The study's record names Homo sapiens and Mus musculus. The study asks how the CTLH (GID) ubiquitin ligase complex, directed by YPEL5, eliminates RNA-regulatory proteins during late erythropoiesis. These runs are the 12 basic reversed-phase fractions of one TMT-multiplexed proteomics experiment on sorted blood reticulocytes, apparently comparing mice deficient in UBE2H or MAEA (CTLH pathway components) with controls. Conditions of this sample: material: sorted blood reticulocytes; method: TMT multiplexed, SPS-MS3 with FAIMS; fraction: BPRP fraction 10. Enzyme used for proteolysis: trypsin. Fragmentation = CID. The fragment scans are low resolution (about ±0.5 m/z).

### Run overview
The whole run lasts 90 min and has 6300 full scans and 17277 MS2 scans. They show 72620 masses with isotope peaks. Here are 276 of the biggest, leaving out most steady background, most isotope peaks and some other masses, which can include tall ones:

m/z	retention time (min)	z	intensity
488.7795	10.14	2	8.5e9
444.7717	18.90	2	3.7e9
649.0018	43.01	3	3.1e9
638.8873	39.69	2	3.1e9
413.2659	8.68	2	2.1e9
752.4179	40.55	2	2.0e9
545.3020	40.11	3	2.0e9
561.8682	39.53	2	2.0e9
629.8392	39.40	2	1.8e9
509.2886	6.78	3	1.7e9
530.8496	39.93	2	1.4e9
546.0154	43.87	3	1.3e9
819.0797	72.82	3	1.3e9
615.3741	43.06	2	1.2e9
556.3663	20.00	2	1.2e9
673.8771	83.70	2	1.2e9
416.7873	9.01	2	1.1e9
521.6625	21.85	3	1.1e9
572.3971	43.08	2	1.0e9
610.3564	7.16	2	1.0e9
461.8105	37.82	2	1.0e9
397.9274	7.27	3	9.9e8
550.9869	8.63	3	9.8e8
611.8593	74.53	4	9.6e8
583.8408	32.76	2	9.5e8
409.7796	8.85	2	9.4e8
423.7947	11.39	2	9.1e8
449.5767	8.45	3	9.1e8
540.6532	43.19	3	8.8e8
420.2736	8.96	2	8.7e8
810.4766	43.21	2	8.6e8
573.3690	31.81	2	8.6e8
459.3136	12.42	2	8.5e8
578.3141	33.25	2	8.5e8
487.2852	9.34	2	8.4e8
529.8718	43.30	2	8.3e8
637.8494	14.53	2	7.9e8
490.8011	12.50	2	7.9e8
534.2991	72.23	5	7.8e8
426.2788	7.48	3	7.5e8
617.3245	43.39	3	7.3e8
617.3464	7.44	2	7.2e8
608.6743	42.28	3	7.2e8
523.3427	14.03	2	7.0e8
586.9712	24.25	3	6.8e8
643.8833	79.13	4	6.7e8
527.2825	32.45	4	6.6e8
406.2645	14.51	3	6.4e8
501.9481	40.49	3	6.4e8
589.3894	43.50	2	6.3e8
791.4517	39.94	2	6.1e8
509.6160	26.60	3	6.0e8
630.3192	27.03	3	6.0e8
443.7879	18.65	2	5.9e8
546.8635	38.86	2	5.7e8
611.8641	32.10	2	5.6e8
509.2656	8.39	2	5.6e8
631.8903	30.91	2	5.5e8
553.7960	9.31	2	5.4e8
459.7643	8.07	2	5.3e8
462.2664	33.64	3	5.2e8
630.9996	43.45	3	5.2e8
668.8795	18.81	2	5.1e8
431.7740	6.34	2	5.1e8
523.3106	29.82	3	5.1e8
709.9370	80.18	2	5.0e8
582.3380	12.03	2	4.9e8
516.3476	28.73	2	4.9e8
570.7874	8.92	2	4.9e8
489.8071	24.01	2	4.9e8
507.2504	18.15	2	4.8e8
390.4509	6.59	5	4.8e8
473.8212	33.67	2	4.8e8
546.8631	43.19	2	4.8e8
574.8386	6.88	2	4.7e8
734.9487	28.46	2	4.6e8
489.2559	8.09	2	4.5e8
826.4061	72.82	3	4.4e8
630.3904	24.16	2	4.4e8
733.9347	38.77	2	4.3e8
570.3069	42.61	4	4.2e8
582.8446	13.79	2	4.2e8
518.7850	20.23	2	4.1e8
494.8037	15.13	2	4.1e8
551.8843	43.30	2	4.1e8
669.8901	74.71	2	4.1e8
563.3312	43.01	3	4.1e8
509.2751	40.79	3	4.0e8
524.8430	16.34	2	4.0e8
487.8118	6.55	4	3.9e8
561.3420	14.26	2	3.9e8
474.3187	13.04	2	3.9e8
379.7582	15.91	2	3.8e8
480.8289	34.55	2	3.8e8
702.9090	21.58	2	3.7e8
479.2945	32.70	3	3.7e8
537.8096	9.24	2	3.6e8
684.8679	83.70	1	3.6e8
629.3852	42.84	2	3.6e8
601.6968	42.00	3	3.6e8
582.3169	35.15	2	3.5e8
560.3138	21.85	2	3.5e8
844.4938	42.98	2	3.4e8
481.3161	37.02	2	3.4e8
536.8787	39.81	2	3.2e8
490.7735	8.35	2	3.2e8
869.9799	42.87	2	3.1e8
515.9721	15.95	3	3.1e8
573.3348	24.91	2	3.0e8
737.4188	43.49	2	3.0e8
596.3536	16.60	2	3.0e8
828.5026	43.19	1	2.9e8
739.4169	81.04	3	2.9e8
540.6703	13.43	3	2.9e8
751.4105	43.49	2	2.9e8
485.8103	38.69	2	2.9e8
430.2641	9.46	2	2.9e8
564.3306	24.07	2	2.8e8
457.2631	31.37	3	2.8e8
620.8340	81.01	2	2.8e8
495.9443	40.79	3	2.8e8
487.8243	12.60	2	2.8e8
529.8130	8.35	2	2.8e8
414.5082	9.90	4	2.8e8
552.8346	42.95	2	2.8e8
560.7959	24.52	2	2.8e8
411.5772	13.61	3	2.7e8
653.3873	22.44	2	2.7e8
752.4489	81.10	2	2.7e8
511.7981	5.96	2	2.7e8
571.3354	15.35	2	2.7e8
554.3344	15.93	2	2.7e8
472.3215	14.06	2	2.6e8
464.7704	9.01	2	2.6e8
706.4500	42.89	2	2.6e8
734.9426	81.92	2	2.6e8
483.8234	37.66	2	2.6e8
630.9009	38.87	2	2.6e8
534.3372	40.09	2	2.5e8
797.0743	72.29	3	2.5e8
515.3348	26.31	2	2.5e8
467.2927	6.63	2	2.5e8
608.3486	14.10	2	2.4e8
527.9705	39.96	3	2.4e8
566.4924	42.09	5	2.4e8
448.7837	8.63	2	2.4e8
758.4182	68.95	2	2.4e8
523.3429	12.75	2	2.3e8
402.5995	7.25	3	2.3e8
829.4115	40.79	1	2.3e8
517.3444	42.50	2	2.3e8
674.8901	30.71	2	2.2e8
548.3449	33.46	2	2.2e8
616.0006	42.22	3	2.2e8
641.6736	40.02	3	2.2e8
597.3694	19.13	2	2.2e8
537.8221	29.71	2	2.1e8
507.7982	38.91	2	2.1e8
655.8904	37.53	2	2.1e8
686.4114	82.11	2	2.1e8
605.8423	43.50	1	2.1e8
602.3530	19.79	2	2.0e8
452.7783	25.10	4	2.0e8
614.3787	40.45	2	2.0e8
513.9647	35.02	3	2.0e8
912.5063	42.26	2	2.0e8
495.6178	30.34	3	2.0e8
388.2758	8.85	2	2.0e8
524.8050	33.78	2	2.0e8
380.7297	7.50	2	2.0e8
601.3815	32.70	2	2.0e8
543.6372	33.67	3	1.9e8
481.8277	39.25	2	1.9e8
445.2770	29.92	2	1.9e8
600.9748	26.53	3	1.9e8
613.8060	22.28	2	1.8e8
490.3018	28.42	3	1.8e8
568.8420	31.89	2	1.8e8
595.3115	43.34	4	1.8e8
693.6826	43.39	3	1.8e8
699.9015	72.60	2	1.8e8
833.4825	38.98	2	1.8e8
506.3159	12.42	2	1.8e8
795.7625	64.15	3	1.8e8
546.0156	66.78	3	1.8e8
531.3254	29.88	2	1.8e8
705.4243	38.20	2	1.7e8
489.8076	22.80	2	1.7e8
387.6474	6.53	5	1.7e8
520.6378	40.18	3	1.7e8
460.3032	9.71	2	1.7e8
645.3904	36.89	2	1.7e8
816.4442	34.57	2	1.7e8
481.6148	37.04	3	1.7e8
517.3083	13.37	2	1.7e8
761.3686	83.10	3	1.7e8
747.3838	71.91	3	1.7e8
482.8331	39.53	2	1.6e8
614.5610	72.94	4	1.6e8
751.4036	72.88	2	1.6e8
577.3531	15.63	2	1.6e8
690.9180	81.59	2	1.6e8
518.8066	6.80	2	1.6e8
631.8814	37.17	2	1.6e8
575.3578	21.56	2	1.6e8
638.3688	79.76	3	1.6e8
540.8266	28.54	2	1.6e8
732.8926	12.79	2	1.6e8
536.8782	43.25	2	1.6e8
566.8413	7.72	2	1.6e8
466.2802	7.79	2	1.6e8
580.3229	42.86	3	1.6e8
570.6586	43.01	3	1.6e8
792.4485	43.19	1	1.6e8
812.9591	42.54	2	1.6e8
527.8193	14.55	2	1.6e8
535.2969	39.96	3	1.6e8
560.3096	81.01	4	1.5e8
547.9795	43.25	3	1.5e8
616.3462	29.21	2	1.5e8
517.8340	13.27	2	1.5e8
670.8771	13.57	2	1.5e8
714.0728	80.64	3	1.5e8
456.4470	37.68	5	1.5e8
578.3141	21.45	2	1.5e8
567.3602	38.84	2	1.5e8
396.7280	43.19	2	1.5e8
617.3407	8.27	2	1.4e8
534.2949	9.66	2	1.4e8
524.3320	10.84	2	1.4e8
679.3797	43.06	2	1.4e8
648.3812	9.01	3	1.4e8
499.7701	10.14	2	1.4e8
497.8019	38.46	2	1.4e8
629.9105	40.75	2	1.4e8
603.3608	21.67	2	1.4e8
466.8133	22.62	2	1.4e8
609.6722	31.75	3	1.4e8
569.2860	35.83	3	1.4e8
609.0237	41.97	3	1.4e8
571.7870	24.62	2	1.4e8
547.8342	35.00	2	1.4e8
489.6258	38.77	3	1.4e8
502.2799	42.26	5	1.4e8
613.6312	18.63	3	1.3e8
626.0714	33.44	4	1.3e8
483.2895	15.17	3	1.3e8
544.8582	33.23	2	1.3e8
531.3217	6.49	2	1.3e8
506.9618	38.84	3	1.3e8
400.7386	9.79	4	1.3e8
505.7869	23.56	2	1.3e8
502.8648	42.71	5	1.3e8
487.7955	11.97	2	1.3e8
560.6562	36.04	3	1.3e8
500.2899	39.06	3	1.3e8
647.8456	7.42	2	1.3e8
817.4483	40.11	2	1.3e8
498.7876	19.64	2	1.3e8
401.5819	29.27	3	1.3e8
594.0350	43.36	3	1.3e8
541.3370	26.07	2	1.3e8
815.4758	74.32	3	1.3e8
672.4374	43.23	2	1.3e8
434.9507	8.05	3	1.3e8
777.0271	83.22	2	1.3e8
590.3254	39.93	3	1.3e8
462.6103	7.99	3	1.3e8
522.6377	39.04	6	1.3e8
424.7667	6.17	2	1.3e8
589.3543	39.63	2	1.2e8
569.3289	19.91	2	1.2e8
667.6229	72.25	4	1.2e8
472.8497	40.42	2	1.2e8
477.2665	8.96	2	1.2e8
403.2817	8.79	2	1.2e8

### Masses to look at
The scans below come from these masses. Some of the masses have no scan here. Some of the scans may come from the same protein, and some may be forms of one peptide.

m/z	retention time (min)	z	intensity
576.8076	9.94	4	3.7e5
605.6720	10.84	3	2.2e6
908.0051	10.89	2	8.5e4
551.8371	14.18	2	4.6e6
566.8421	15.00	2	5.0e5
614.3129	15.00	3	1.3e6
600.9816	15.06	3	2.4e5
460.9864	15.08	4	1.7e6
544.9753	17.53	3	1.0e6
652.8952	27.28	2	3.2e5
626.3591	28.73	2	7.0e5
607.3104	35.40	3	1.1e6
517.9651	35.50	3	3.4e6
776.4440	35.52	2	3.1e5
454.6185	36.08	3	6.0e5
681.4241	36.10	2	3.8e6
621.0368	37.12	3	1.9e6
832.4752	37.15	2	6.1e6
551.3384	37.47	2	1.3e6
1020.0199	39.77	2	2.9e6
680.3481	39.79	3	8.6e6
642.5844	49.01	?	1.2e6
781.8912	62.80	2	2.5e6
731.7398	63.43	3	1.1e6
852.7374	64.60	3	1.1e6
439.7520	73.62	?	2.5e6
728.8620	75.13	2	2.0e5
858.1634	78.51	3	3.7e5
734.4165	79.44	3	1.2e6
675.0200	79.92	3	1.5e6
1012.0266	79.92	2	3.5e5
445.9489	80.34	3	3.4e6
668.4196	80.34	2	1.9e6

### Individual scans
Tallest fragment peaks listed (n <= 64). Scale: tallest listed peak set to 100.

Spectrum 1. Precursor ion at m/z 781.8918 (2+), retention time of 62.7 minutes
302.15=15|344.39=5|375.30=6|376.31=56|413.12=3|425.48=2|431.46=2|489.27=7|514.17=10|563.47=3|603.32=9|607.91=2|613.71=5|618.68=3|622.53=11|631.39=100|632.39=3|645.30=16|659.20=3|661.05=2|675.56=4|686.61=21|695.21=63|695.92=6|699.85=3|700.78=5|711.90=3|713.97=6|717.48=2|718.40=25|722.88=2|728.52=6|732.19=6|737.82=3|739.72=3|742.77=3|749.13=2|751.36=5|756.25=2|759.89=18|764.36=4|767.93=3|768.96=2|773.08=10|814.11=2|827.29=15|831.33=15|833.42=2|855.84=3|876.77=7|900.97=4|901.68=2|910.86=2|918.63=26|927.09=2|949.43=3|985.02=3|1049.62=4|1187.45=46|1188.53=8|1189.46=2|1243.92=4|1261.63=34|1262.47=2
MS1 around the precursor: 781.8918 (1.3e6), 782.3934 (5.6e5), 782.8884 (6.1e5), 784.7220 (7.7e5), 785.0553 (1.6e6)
Peak identities: 302.15: b2; 376.31: y1; 489.27: y2; 514.17: b4; 603.32: y3; 622.53: y9-H2O++; 631.39: y9++; 645.30: b5; 686.61: y10-H2O++; 695.21: y10++; 718.40: y4; 732.19: b6; 773.08: precursor-H2O++; 827.29: b7-H2O; 831.33: y5; 918.63: y6; 1049.62: y7; 1187.45: b10; 1188.53: b10 isotope; 1261.63: y9; 1262.47: y9 isotope
Proposed peptides:
#1 (+42.01)-MQPDMSLDNIK(+229.16) [99%]
Protein: Receptor-interacting serine/threonine-protein kinase 1 (Ripk1, Q60855)

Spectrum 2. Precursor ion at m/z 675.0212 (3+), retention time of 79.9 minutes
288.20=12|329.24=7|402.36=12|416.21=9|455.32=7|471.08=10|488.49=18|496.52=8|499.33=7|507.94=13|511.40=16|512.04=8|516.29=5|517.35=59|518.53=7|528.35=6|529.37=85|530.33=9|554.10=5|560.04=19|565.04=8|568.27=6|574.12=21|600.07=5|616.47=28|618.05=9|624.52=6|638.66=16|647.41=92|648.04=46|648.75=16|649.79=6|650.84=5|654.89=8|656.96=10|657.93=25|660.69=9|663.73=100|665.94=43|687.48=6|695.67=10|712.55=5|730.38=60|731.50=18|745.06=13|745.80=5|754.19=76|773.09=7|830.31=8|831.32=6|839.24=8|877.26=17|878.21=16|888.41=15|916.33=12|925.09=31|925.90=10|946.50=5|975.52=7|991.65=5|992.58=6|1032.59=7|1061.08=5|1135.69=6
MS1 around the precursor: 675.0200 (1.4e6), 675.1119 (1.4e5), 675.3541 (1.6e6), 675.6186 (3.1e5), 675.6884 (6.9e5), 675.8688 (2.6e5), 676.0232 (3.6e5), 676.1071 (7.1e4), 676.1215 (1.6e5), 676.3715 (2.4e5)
Peak identities: 288.20: y2; 329.24: b1; 402.36: y3; 416.21: b2; 496.52: y8++; 499.33: y4-H2O; 507.94: b8-H2O++; 511.40: b3-H2O; 517.35: y4; 518.53: y4 isotope; 529.37: b3; 530.33: b3 isotope; 568.27: y10++; 574.12: b9++; 616.47: y5; 647.41: b10++; 730.38: y6; 731.50: y6 isotope; 745.06: b12-H2O++; 754.19: b12++; 877.26: y7; 888.41: b6; 925.09: b15++; 975.52: b7; 991.65: y8; 1032.59: b8; 1135.69: y10
Proposed peptides:
#1 (+229.16)-VSIFPDSGNFNVDNIR [99%]
Protein: T-complex protein 1 subunit theta (Cct8, P42932)

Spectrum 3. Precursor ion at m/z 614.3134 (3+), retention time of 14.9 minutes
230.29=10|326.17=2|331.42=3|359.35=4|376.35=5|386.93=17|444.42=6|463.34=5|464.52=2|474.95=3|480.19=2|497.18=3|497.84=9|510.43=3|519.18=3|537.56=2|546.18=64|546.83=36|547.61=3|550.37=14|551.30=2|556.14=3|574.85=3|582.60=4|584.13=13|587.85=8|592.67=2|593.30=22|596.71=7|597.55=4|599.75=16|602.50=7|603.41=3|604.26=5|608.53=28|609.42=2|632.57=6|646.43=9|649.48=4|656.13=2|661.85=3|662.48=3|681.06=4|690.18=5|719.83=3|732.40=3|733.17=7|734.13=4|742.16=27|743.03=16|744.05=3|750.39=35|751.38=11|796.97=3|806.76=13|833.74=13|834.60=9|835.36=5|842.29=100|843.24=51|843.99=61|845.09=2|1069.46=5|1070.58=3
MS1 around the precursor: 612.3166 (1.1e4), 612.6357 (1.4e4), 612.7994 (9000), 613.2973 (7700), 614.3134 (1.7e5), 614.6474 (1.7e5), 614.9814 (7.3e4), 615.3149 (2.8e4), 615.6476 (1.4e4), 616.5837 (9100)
Peak identities: 376.35: y1; 444.42: y6++; 463.34: y2; 519.18: b2; 546.18: b7++; 550.37: y3; 551.30: y3 isotope; 587.85: b8-H2O++; 593.30: y9++; 608.53: precursor-H2O+++; 646.43: b9++; 649.48: y4; 661.85: y10++; 732.40: y5-H2O; 742.16: y11++; 750.39: y5
Proposed peptides:
#1 (+229.16)-EC(+57.02)HLNADTVSSK(+229.16) with a sodium ion in place of a proton (+21.982 Da); the site is not settled [90%]
Protein: AP-2 complex subunit beta (Ap2b1, Q9DBG3)

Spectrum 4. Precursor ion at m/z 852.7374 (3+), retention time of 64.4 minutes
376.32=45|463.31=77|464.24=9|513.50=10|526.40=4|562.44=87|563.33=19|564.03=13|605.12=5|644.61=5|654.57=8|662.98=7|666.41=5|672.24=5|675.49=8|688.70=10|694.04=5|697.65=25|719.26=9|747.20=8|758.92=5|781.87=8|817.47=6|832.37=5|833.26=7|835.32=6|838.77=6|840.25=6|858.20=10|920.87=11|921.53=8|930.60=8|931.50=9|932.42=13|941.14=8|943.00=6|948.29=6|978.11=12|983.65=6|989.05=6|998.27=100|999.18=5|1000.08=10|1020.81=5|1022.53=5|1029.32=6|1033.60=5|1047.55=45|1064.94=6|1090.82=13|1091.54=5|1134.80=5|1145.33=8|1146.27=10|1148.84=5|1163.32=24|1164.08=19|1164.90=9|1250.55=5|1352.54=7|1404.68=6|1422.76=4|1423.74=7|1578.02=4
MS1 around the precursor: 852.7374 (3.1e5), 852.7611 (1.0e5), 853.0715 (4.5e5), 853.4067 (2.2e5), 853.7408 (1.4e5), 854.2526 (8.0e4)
Peak identities: 376.32: y1; 463.31: y2; 464.24: y2 isotope; 562.44: y3; 563.33: y3 isotope; 675.49: y4; 697.65: y11++; 932.42: b16-H2O++; 989.05: b17-H2O++; 998.27: b17++; 1022.53: y17++; 1047.55: y7 or b18++; 1090.82: b19++; 1250.55: b10; 1404.68: b12-H2O; 1422.76: b12
Proposed peptides:
#1 WYYFDDSSVSTASEDQIVSK(+229.16) [99%]
Protein: Ubiquitin carboxyl-terminal hydrolase 15 (Usp15, Q8R5H1)

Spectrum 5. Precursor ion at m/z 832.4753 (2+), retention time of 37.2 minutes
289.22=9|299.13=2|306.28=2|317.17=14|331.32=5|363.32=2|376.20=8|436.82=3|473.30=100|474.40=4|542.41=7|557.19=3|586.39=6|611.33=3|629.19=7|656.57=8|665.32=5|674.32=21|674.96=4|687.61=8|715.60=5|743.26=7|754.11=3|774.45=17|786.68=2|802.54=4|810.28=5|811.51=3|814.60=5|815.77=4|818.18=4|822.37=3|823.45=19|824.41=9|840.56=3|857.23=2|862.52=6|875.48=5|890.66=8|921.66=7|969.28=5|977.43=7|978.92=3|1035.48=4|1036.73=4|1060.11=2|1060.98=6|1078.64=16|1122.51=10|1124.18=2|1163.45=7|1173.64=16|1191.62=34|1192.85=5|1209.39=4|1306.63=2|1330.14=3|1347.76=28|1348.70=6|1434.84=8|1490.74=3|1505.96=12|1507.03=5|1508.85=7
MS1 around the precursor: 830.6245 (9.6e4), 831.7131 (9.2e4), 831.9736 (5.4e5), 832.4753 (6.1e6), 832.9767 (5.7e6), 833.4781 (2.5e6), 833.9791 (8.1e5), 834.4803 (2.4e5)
Peak identities: 289.22: a1; 317.17: b1; 376.20: y1; 473.30: y2; 474.40: y2 isotope; 542.41: b4; 586.39: y3; 611.33: b5-H2O; 629.19: b5; 674.32: y11++; 687.61: y4; 743.26: b6; 774.45: y5; 823.45: precursor-H2O++; 862.52: a7; 921.66: y6; 977.43: b8; 1035.48: y7; 1078.64: b9; 1122.51: y8; 1173.64: b10-H2O; 1191.62: b10; 1347.76: y11; 1348.70: y11 isotope
Proposed peptides:
#1 (+229.16)-SPGASNFSTLPK(+229.16) [99%]
Protein: Ubiquitin carboxyl-terminal hydrolase 15 (Usp15, Q8R5H1)

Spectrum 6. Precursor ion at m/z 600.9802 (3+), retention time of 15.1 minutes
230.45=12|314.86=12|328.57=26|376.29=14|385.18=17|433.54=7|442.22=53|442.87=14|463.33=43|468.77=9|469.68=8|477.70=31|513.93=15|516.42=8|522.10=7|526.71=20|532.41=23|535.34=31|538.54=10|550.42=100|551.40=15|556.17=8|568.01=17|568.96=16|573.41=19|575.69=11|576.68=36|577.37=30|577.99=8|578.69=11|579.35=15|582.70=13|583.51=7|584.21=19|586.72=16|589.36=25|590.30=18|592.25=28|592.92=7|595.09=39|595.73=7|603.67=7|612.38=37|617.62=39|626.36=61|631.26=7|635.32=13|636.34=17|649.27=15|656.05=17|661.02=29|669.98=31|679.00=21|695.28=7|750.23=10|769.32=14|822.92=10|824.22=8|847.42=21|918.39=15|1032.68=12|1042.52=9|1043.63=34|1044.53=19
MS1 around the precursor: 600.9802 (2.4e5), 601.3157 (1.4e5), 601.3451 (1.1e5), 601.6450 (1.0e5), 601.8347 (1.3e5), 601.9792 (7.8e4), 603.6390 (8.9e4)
Compared with scan 3, the neutral mass is about 40.00 Da lighter. Shared peaks include scan 3's y1, y2, y3 and y4. Moved by the same mass, divided by the ion's charge: that scan's b9++ to 626.36, y9++ to 573.41.
Peak identities: 376.29: y1; 385.18: b4++; 442.22: b5++; 463.33: y2; 468.77: b6-H2O++; 477.70: b6++; 532.41: y3-H2O; 535.34: b7++; 550.42: y3; 551.40: y3 isotope; 568.01: b8-H2O++; 573.41: y9++; 576.68: b8++; 595.09: precursor-H2O+++; 626.36: b9++; 631.26: y4-H2O; 649.27: y4; 661.02: b10-H2O++; 669.98: b10++; 769.32: b4; 847.42: y6; 918.39: y7; 1032.68: y8
Proposed peptides:
#1 (+229.16)-EC(+57.02)HLNADT(-18.01)VSSK(+229.16) [55%]
#2 (+229.16)-EC(+57.02)HLNAD(-18.01)TVSSK(+229.16) [35%]
Protein: AP-2 complex subunit beta (Ap2b1, Q9DBG3)

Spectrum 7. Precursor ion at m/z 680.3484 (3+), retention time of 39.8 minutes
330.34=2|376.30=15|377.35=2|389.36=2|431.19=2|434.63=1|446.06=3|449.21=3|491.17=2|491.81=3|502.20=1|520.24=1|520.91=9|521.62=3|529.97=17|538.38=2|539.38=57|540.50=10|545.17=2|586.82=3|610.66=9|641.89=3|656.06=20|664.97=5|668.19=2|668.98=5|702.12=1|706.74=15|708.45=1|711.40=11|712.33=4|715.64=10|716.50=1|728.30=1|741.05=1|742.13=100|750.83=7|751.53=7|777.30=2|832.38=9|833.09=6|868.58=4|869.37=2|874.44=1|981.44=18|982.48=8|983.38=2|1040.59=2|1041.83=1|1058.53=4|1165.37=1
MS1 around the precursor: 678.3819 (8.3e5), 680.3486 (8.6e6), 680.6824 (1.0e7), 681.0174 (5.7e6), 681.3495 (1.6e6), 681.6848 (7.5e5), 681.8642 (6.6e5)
Peak identities: 376.30: y1; 377.35: y1 isotope; 431.19: b2; 491.17: b6++; 520.91: y7-H2O++; 529.97: y7++; 539.38: y2; 540.50: y2 isotope; 586.82: y8++; 656.06: b9-H2O++; 664.97: b9++; 711.40: y4; 712.33: y4 isotope; 715.64: b10++; 742.13: b11-H2O++; 750.83: b11++; 832.38: b12++; 981.44: b6; 982.48: b6 isotope; 1058.53: y7
Proposed peptides:
#1 (+229.16)-NSNYC(+57.02)LPSYTAYK(+229.16) [99%]
Protein: Ubiquitin carboxyl-terminal hydrolase 15 (Usp15, Q8R5H1)

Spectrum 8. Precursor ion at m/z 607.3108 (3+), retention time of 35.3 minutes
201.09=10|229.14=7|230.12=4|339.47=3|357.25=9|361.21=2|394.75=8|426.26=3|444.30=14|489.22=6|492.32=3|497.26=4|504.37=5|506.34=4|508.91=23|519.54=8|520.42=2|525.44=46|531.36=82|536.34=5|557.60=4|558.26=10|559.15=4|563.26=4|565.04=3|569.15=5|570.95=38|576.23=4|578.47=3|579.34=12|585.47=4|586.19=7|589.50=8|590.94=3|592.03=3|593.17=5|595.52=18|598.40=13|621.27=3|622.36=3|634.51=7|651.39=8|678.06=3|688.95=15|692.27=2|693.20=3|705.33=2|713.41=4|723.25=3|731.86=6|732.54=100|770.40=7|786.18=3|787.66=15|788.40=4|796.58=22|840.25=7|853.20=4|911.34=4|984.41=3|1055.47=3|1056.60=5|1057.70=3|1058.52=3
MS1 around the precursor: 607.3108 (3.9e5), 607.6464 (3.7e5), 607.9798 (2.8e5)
Peak identities: 201.09: a2; 229.14: b2; 357.25: b3; 426.26: b4-H2O; 444.30: b4; 504.37: y2; 508.91: y6++; 525.44: y11-H2O+++; 531.36: y11+++; 558.26: y7++; 585.47: b10++; 651.39: y3; 688.95: y9++; 705.33: b6; 732.54: y10++; 787.66: y11-H2O++; 788.40: y4; 796.58: y11++; 853.20: y12++
Proposed peptides:
#1 DIQSC(+57.02)TVEVHFQK(+229.16) [99%]
Protein: Structural maintenance of chromosomes protein 4 (Smc4, Q8CG47)

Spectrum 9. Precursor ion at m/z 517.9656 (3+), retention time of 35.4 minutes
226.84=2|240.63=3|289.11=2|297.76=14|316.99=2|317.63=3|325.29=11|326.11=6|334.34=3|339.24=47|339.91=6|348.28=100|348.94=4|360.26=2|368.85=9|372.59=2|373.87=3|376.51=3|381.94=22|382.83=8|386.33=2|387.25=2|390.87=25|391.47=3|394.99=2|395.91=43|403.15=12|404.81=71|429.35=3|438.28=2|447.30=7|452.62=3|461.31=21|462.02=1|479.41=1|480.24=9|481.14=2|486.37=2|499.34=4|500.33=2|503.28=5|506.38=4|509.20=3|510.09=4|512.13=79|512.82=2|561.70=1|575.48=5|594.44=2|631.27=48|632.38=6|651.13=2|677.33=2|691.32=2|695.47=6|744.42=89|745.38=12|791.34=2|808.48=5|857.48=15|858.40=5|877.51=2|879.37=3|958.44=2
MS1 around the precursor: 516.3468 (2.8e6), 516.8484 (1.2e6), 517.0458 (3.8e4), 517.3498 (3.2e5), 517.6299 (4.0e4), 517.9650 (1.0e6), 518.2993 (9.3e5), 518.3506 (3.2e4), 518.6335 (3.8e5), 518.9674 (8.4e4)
Peak identities: 240.63: b2++; 297.76: b3++; 348.28: b4++; 372.59: y6++; 395.91: b5-H2O++; 403.15: y3; 404.81: b5++; 429.35: y7++; 461.31: b6++; 480.24: b2; 481.14: b2 isotope; 512.13: precursor-H2O+++; 575.48: b8++; 594.44: b3; 631.27: y5; 677.33: b4-H2O; 695.47: b4; 744.42: y6; 745.38: y6 isotope; 808.48: b5; 857.48: y7; 858.40: y7 isotope
Proposed peptides:
#1 (+229.16)-LHNTIIDINNR [99%]
Protein: Structural maintenance of chromosomes protein 4 (Smc4, Q8CG47)

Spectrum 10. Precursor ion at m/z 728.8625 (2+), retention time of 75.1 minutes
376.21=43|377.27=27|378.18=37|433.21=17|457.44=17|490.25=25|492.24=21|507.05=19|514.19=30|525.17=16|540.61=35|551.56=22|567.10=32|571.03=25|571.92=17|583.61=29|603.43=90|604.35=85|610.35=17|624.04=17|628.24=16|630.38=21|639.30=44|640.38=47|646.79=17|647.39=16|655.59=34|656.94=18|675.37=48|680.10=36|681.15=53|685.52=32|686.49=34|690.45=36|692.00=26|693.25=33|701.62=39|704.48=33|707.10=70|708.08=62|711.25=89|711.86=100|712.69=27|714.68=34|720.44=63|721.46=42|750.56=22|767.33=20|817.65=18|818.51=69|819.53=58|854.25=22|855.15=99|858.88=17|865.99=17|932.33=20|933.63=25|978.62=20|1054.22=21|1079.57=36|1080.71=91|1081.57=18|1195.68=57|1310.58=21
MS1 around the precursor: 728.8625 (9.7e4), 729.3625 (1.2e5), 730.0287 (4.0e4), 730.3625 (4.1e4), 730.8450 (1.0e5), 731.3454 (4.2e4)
Peak identities: 378.18: y3; 490.25: b2; 525.17: y4; 603.43: b3; 639.30: y5; 690.45: b4; 767.33: y6; 818.51: b5; 854.25: y7; 1079.57: b7; 1080.71: y9; 1081.57: y9 isotope
Proposed peptides:
#1 (+229.16)-FLLSQNFDDE [99%]
Protein: UV excision repair protein RAD23 homolog A (Rad23a, P54726)

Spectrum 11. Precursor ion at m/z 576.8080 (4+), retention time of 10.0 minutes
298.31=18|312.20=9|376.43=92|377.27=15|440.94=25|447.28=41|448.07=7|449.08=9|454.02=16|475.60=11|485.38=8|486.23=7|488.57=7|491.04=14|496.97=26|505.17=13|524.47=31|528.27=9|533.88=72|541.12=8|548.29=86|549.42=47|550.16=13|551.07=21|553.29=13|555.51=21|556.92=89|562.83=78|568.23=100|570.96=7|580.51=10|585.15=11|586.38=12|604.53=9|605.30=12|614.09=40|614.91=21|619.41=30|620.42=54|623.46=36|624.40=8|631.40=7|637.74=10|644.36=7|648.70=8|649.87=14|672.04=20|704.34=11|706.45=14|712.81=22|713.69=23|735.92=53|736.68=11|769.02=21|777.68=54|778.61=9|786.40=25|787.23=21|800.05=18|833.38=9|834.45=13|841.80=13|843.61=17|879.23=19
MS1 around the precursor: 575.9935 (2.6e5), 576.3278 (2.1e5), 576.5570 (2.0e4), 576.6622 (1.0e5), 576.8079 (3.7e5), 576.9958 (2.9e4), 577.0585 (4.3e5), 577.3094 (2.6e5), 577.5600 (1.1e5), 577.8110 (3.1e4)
Peak identities: nothing assigned
Proposed peptides: not identified

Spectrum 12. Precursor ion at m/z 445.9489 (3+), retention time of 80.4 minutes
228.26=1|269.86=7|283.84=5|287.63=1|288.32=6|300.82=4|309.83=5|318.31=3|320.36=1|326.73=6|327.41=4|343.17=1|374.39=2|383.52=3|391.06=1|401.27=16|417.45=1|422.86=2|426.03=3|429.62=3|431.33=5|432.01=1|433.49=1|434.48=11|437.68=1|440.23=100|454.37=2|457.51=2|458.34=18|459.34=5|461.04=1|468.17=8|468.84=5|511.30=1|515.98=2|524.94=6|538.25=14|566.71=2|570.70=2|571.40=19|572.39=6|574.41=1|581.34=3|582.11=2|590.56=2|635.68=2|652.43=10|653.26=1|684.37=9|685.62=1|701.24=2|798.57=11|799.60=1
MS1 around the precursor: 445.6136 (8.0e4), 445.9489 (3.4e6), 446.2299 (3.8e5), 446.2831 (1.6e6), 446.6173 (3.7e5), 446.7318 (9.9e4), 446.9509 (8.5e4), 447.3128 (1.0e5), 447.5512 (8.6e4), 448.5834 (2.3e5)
Peak identities: 269.86: y4++; 288.32: y2; 326.73: y5++; 401.27: y3; 458.34: b2; 459.34: b2 isotope; 468.17: b6++; 524.94: b7++; 538.25: y4; 571.40: b3; 572.39: b3 isotope; 581.34: b8++; 652.43: y5; 653.26: y5 isotope; 684.37: b4; 798.57: b5; 799.60: b5 isotope
Proposed peptides:
#1 (+229.16)-IDLLNHLIR [99%]
Protein: Receptor-interacting serine/threonine-protein kinase 1 (Ripk1, Q60855)

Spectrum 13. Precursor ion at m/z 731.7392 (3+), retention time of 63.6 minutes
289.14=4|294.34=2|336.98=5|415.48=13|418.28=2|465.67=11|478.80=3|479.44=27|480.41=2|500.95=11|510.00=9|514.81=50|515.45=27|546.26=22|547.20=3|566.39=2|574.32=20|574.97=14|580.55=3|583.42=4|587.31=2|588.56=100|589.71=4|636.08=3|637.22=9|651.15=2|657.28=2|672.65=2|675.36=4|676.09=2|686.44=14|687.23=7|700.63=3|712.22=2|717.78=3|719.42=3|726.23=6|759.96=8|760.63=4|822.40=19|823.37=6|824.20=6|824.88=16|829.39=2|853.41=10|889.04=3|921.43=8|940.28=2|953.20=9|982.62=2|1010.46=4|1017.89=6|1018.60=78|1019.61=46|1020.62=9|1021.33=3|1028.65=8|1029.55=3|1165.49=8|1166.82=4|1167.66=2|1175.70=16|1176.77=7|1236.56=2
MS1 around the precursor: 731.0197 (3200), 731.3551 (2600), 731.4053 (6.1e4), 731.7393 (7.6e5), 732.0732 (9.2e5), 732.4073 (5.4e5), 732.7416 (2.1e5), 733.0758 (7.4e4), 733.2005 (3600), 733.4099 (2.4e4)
Peak identities: 289.14: y3; 415.48: b3++; 418.28: y4; 479.44: b4++; 500.95: y10-H2O++; 510.00: y10++; 514.81: b5++; 546.26: y6; 547.20: y6 isotope; 574.32: y11-H2O++; 583.42: y11++; 587.31: b1; 588.56: b6++; 637.22: b7++; 675.36: y7; 686.44: b8++; 700.63: b2; 759.96: b9++; 822.40: y8; 823.37: y8 isotope; 824.88: b10++; 853.41: b11++; 921.43: y9; 953.20: b13++; 1018.60: y10; 1019.61: y10 isotope; 1028.65: b5; 1029.55: b5 isotope; 1165.49: y11; 1175.70: b6; 1176.77: b6 isotope; 1236.56: y12
Proposed peptides:
#1 (+229.16)-K(+229.16)IEQAFPVFEGAEGGR [99%]
Protein: Gag protein (gag, Q7TQ39)

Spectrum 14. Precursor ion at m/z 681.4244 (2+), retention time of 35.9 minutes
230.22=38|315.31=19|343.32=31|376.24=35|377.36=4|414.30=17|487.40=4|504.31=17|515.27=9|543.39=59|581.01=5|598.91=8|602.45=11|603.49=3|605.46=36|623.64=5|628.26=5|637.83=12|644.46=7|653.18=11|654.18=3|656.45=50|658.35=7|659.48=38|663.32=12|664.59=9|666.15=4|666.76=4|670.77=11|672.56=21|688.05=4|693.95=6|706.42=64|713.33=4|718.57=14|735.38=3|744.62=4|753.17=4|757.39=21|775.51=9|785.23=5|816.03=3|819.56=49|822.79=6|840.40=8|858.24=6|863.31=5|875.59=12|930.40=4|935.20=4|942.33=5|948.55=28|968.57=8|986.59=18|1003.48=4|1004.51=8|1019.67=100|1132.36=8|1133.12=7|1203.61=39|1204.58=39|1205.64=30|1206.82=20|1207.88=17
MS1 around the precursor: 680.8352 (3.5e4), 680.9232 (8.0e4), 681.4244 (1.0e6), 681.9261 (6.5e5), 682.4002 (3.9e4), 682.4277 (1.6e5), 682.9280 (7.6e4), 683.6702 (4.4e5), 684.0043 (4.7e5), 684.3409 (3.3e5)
Peak identities: 315.31: a1; 343.32: b1; 376.24: y1; 377.36: y1 isotope; 414.30: b2; 487.40: y2-NH3; 504.31: y2; 515.27: a3; 543.39: b3; 605.46: y3; 656.45: b4; 672.56: precursor-H2O++; 706.42: y4; 757.39: b5; 819.56: y5; 948.55: y6; 968.57: b7-H2O; 986.59: b7; 1019.67: y7
Proposed peptides:
#1 (+229.16)-IAEITTQK(+229.16) [99%]
Protein: Structural maintenance of chromosomes protein 4 (Smc4, Q8CG47)

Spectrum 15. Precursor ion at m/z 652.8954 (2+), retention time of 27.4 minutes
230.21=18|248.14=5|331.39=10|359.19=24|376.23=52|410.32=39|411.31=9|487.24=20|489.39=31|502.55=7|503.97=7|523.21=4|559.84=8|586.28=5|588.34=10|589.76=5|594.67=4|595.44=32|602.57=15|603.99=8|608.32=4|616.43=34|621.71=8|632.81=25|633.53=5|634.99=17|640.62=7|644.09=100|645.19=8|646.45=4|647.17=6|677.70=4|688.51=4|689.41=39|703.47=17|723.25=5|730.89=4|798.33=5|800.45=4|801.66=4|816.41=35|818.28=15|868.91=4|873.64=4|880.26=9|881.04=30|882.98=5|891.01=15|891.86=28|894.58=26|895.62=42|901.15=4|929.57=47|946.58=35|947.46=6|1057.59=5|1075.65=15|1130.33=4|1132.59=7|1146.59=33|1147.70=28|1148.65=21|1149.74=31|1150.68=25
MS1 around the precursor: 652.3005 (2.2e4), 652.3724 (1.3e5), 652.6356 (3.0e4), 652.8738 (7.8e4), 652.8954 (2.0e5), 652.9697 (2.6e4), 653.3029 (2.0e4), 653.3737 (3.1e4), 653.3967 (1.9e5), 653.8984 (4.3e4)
Peak identities: 359.19: b1; 376.23: y1; 487.24: b2; 489.39: y2; 588.34: a3; 602.57: y3; 616.43: b3; 644.09: precursor-H2O++; 689.41: y4; 703.47: b4; 798.33: b5-H2O; 800.45: y5-H2O; 816.41: b5; 929.57: b6; 946.58: y6; 947.46: y6 isotope
Proposed peptides:
#1 (+229.16)-EQESLIK(+229.16) [95%]
Protein: Vacuolar protein sorting 13D (Vps13d, B1ART2) (or a close relative)

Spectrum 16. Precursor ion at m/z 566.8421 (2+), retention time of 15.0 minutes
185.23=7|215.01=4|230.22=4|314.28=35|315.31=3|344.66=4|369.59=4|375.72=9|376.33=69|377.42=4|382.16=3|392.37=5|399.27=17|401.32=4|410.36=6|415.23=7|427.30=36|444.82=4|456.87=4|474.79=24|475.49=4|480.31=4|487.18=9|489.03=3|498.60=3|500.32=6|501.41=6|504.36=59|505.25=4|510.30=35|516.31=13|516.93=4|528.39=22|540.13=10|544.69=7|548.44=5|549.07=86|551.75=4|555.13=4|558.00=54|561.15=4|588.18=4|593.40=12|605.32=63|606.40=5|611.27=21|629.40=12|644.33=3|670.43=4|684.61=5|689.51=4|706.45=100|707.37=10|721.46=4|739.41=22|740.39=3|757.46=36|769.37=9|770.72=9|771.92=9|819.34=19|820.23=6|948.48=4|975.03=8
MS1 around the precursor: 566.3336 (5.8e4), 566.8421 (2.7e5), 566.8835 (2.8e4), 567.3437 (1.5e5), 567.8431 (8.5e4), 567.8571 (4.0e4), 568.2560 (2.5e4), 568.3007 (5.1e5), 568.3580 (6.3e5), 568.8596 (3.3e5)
Against scan 14, the neutral mass is about 229.16 Da lighter. Recurring here: that scan's y1, y2, y3 and y4. Moved by the same mass: that scan's b2 to 185.23, b3 to 314.28, b4 to 427.30, b5 to 528.39, b7 to 757.46.
Peak identities: 185.23: b2; 314.28: b3; 376.33: y1; 377.42: y1 isotope; 399.27: a4; 427.30: b4; 474.79: y6++; 500.32: a5; 504.36: y2; 505.25: y2 isotope; 510.30: y7++ or b5-H2O; 528.39: b5; 558.00: precursor-H2O++; 605.32: y3; 606.40: y3 isotope; 629.40: b6; 689.51: y4-NH3; 706.45: y4; 707.37: y4 isotope; 739.41: b7-H2O; 757.46: b7
Proposed peptides:
#1 IAEITTQK(+229.16) [99%]
Protein: Structural maintenance of chromosomes protein 4 (Smc4, Q8CG47)

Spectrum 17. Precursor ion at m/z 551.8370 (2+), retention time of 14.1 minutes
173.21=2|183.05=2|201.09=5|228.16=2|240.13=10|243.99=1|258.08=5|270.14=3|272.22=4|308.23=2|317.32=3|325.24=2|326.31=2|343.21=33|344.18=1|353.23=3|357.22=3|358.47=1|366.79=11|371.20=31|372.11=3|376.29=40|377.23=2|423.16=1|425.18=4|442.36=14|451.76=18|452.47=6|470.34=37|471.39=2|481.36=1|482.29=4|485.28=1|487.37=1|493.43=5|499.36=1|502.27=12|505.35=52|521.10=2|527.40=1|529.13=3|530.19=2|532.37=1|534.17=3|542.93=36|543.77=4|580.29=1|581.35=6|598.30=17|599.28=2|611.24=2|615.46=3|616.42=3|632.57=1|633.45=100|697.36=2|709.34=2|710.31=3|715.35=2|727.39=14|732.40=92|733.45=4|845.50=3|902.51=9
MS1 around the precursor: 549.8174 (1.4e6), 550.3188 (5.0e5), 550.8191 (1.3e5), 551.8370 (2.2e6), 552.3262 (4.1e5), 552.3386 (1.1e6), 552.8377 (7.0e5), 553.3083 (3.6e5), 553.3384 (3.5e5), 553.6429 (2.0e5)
Peak identities: 173.21: a2; 201.09: b2; 240.13: b3-H2O; 258.08: b3; 353.23: b4-H2O; 366.79: y4++; 371.20: b4; 372.11: b4 isotope; 376.29: y1; 377.23: y1 isotope; 442.36: a5; 451.76: y6++; 470.34: b5; 471.39: b5 isotope; 502.27: y7++; 505.35: y2; 542.93: precursor-H2O++; 581.35: b6-NH3; 598.30: b6; 599.28: b6 isotope; 633.45: y3; 709.34: b7-H2O; 710.31: b7-NH3; 715.35: y4-NH3; 727.39: b7; 732.40: y4; 733.45: y4 isotope; 845.50: y5; 902.51: y6
Proposed peptides:
#1 VTGIVQEK(+229.16) [99%]
Protein: E3 ubiquitin-protein ligase RNF123 (Rnf123, Q5XPI3)

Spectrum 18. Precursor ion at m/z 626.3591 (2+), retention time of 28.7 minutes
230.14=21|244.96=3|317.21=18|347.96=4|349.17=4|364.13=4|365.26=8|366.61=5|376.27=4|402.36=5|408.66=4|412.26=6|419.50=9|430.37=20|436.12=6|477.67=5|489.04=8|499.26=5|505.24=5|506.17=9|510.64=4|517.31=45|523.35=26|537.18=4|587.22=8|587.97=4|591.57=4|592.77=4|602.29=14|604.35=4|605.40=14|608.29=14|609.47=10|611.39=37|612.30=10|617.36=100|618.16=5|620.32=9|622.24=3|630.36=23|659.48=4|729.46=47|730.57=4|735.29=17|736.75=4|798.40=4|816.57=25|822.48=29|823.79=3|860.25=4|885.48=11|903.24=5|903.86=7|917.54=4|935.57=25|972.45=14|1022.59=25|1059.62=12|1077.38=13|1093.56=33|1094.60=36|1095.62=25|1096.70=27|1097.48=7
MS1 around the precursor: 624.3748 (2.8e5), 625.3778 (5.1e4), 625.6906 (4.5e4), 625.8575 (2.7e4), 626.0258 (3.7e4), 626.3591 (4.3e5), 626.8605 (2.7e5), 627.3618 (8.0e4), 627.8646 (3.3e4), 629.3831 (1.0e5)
Peak identities: 317.21: b1; 349.17: y3; 402.36: a2; 412.26: b2-H2O; 430.37: b2; 436.12: y4; 499.26: b3-H2O; 505.24: y5-H2O; 506.17: y5-NH3; 517.31: b3; 523.35: y5; 604.35: y6-H2O; 617.36: precursor-H2O++; 622.24: y6; 630.36: b4; 729.46: b5; 730.57: b5 isotope; 735.29: y7; 798.40: b6-H2O; 816.57: b6; 822.48: y8; 885.48: b7-H2O; 917.54: y9-H2O; 935.57: y9; 1059.62: b9-H2O
Proposed peptides:
#1 (+229.16)-SLSLVSSSSR [99%]
Protein: Vacuolar protein sorting 13D (Vps13d, B1ART2)

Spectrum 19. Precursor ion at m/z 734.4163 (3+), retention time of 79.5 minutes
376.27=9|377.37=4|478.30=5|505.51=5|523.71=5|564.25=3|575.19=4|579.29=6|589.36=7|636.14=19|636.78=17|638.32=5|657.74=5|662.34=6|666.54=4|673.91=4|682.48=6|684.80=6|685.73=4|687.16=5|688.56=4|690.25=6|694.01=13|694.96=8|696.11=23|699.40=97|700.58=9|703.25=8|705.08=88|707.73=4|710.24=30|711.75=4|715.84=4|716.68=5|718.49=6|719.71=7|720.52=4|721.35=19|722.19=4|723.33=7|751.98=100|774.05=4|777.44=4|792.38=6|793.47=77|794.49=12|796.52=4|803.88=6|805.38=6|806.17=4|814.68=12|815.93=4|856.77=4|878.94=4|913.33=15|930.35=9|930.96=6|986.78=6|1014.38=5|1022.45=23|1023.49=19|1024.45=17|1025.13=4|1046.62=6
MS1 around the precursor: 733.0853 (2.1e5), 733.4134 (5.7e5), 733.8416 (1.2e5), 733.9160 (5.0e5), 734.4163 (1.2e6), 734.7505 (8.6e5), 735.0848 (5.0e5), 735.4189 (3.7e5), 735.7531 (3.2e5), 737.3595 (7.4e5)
Peak identities: nothing assigned
Proposed peptides: not identified

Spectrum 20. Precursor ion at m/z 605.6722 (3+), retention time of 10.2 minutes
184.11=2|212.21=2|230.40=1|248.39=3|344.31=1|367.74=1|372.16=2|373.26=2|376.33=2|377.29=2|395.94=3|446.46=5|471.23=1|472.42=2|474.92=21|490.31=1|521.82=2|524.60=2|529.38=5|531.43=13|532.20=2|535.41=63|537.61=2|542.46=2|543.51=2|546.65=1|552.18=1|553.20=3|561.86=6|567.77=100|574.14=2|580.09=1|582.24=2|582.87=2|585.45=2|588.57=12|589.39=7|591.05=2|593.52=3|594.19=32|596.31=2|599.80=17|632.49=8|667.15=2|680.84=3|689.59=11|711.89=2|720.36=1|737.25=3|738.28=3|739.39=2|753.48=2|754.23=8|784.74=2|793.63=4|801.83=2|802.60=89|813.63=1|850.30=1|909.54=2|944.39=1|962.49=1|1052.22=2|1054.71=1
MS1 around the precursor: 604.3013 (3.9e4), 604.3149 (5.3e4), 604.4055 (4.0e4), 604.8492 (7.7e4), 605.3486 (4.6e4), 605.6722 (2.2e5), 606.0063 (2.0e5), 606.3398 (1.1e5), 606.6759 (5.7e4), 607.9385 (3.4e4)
Peak identities: 184.11: a2; 395.94: y3++; 446.46: y4++; 474.92: y5++; 531.43: y6++; 535.41: y11+++; 567.77: y12+++; 588.57: y7++; 599.80: precursor-H2O+++; 632.49: y8++; 689.59: y9++; 737.25: b7-NH3; 793.63: y11-H2O++; 802.60: y11++
Proposed peptides:
#1 NPPENSDIGTGK(+229.16)K(+229.16) [99%]
Protein: Eukaryotic translation initiation factor 5 (Eif5, P59325)

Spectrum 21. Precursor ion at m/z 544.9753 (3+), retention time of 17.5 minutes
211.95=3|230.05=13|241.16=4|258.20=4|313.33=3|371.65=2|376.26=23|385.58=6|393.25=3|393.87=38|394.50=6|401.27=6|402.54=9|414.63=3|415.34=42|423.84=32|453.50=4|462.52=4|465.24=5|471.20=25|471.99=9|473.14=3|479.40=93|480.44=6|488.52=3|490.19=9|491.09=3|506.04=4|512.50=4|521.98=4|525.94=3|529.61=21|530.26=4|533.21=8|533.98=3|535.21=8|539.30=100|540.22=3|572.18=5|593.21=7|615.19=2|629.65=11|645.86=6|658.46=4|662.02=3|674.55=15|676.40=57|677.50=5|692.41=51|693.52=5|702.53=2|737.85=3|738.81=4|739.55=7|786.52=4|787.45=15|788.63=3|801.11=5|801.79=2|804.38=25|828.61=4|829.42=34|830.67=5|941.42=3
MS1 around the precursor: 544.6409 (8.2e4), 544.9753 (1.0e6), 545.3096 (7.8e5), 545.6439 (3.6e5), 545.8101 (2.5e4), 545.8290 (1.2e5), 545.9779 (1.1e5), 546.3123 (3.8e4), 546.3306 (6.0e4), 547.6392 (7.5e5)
Peak identities: 376.26: y1; 393.87: y5-H2O++; 402.54: y5++; 415.34: b5++; 471.20: y6++; 479.40: b6++; 490.19: y2; 491.09: y2 isotope; 530.26: y3-NH3; 535.21: b7-NH3++ or b7-H2O++; 539.30: precursor-H2O+++; 593.21: b3; 629.65: b9++; 645.86: y9++; 676.40: y4; 677.50: y4 isotope; 692.41: b4; 693.52: b4 isotope; 787.45: y5-NH3; 788.63: y5-NH3 isotope; 804.38: y5; 829.42: b5; 941.42: y6
Proposed peptides:
#1 (+229.16)-LYSVHQEGNK(+229.16) [99%]
Protein: T-complex protein 1 subunit theta (Cct8, P42932)

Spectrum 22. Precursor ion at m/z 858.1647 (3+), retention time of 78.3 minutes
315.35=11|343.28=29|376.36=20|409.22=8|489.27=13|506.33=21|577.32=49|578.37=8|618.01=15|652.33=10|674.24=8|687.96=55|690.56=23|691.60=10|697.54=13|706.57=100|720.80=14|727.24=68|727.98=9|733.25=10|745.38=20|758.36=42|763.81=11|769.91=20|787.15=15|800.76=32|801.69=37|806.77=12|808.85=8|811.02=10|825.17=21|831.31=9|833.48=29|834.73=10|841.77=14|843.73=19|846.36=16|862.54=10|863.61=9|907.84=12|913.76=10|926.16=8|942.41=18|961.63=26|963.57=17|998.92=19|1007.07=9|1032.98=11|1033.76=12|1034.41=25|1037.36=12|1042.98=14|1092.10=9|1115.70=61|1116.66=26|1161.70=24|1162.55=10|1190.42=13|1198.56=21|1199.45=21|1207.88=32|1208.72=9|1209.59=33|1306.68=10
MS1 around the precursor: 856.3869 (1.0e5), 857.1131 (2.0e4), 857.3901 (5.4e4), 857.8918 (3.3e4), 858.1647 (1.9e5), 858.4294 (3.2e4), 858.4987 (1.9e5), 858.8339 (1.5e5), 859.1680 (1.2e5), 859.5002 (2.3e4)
Peak identities: 315.35: a1; 343.28: b1; 376.36: y1; 489.27: y2; 506.33: b2; 577.32: b3; 578.37: b3 isotope; 687.96: b11++; 690.56: b4; 691.60: b4 isotope; 706.57: y11++; 758.36: y5; 800.76: b13++; 806.77: y13++; 862.54: b6; 913.76: y15++; 942.41: y16++; 961.63: b7; 998.92: y17++; 1007.07: b17++; 1042.98: b18++; 1115.70: y19++; 1161.70: b9; 1162.55: b9 isotope; 1198.56: y9
Proposed peptides:
#1 (+229.16)-IYAIGDVAEGRPELTPTAIK(+229.16) [99%]
Protein: Thioredoxin reductase 2, mitochondrial (Txnrd2, Q9JLT4)

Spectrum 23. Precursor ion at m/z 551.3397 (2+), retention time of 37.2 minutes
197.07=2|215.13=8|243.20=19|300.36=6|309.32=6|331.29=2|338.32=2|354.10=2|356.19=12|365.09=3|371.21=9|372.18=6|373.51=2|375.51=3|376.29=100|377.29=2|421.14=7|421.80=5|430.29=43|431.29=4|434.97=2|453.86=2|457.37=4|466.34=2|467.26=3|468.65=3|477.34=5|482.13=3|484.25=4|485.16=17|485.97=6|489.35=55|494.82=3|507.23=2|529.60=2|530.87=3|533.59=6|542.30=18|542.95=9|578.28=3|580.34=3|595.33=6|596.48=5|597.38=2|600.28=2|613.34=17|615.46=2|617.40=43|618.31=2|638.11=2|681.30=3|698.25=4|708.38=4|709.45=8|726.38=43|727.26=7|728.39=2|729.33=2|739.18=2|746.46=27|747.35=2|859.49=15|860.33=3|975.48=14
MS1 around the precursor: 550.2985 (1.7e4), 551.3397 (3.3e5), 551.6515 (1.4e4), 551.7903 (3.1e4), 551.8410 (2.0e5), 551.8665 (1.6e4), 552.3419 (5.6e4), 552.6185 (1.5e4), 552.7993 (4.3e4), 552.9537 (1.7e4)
Peak identities: 215.13: a2; 243.20: b2; 338.32: b3-H2O; 356.19: b3; 376.29: y1; 377.29: y1 isotope; 430.29: y5++; 467.26: b4-H2O; 485.16: b4; 485.97: b4 isotope; 489.35: y2; 494.82: y6++; 542.30: precursor-H2O++; 595.33: b5-H2O; 613.34: b5; 617.40: y3; 618.31: y3 isotope; 708.38: b6-H2O; 709.45: b6-NH3; 726.38: b6; 727.26: b6 isotope; 746.46: y4; 747.35: y4 isotope; 859.49: y5; 860.33: y5 isotope
Proposed peptides:
#1 LELEQLK(+229.16) [99%]
Protein: Protein FAM114A2 (Fam114a2, Q8VE88)

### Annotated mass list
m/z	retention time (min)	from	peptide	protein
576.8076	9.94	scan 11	unassigned	-
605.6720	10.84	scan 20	NPPENSDIGTGK(+229.16)K(+229.16)	Eif5
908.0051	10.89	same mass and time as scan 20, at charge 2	NPPENSDIGTGK(+229.16)K(+229.16)	Eif5
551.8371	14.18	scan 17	VTGIVQEK(+229.16)	Rnf123
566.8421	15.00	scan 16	IAEITTQK(+229.16)	Smc4
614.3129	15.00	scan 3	(+229.16)-EC(+57.02)HLNADTVSSK(+229.16) + a sodium ion in place of a proton (+21.982 Da) (site open)	Ap2b1
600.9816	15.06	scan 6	(+229.16)-EC(+57.02)HLNADT(-18.01)VSSK(+229.16) (site uncertain)	Ap2b1
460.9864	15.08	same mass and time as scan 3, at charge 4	(+229.16)-EC(+57.02)HLNADTVSSK(+229.16) and a sodium ion in place of a proton (+21.982 Da), position not fixed by the fragments	Ap2b1
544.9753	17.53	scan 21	(+229.16)-LYSVHQEGNK(+229.16)	Cct8
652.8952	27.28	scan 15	(+229.16)-EQESLIK(+229.16)	Vps13d (or a close relative)
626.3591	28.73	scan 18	(+229.16)-SLSLVSSSSR	Vps13d
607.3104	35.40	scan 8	DIQSC(+57.02)TVEVHFQK(+229.16)	Smc4
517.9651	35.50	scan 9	(+229.16)-LHNTIIDINNR	Smc4
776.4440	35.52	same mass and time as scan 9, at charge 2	(+229.16)-LHNTIIDINNR	Smc4
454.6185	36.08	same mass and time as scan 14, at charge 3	(+229.16)-IAEITTQK(+229.16)	Smc4
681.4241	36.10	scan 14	(+229.16)-IAEITTQK(+229.16)	Smc4
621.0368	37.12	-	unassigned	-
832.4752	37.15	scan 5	(+229.16)-SPGASNFSTLPK(+229.16)	Usp15
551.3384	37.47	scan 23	LELEQLK(+229.16)	Fam114a2
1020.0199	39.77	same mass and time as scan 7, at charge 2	(+229.16)-NSNYC(+57.02)LPSYTAYK(+229.16)	Usp15
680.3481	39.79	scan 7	(+229.16)-NSNYC(+57.02)LPSYTAYK(+229.16)	Usp15
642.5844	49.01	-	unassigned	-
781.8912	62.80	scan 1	(+42.01)-MQPDMSLDNIK(+229.16)	Ripk1
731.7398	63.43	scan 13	(+229.16)-K(+229.16)IEQAFPVFEGAEGGR	gag
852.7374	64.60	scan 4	WYYFDDSSVSTASEDQIVSK(+229.16)	Usp15
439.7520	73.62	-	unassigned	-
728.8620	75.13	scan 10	(+229.16)-FLLSQNFDDE	Rad23a
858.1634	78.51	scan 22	(+229.16)-IYAIGDVAEGRPELTPTAIK(+229.16)	Txnrd2
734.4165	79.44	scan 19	unassigned	-
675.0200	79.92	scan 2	(+229.16)-VSIFPDSGNFNVDNIR	Cct8
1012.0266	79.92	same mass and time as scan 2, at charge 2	(+229.16)-VSIFPDSGNFNVDNIR	Cct8
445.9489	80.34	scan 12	(+229.16)-IDLLNHLIR	Ripk1
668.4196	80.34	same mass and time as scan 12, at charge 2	(+229.16)-IDLLNHLIR	Ripk1

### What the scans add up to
- Scans 1 and 12: 2 peptides of Receptor-interacting serine/threonine-protein kinase 1 (Ripk1, Q60855). These scans cover residues 1-11 and 644-652 of its 656 residues.
- Scans 2 and 21: 2 peptides of T-complex protein 1 subunit theta (Cct8, P42932). These scans cover residues 188-203 and 467-476 of its 548 residues.
- Scans 4, 5 and 7: 3 peptides of Ubiquitin carboxyl-terminal hydrolase 15 (Usp15, Q8R5H1). These scans cover residues 229-240, 260-272 and 904-923 of its 981 residues.
- Scans 8, 9, 14 and 16: 3 peptides of Structural maintenance of chromosomes protein 4 (Smc4, Q8CG47). These scans cover residues 152-164, 332-339 and 885-895 of its 1286 residues.
- Scans 15 and 18: 2 peptides of Vacuolar protein sorting 13D (Vps13d, B1ART2). These scans cover residues 1076-1082 and 2682-2691 of its 4390 residues. 1 of the peptides could also come from a close relative.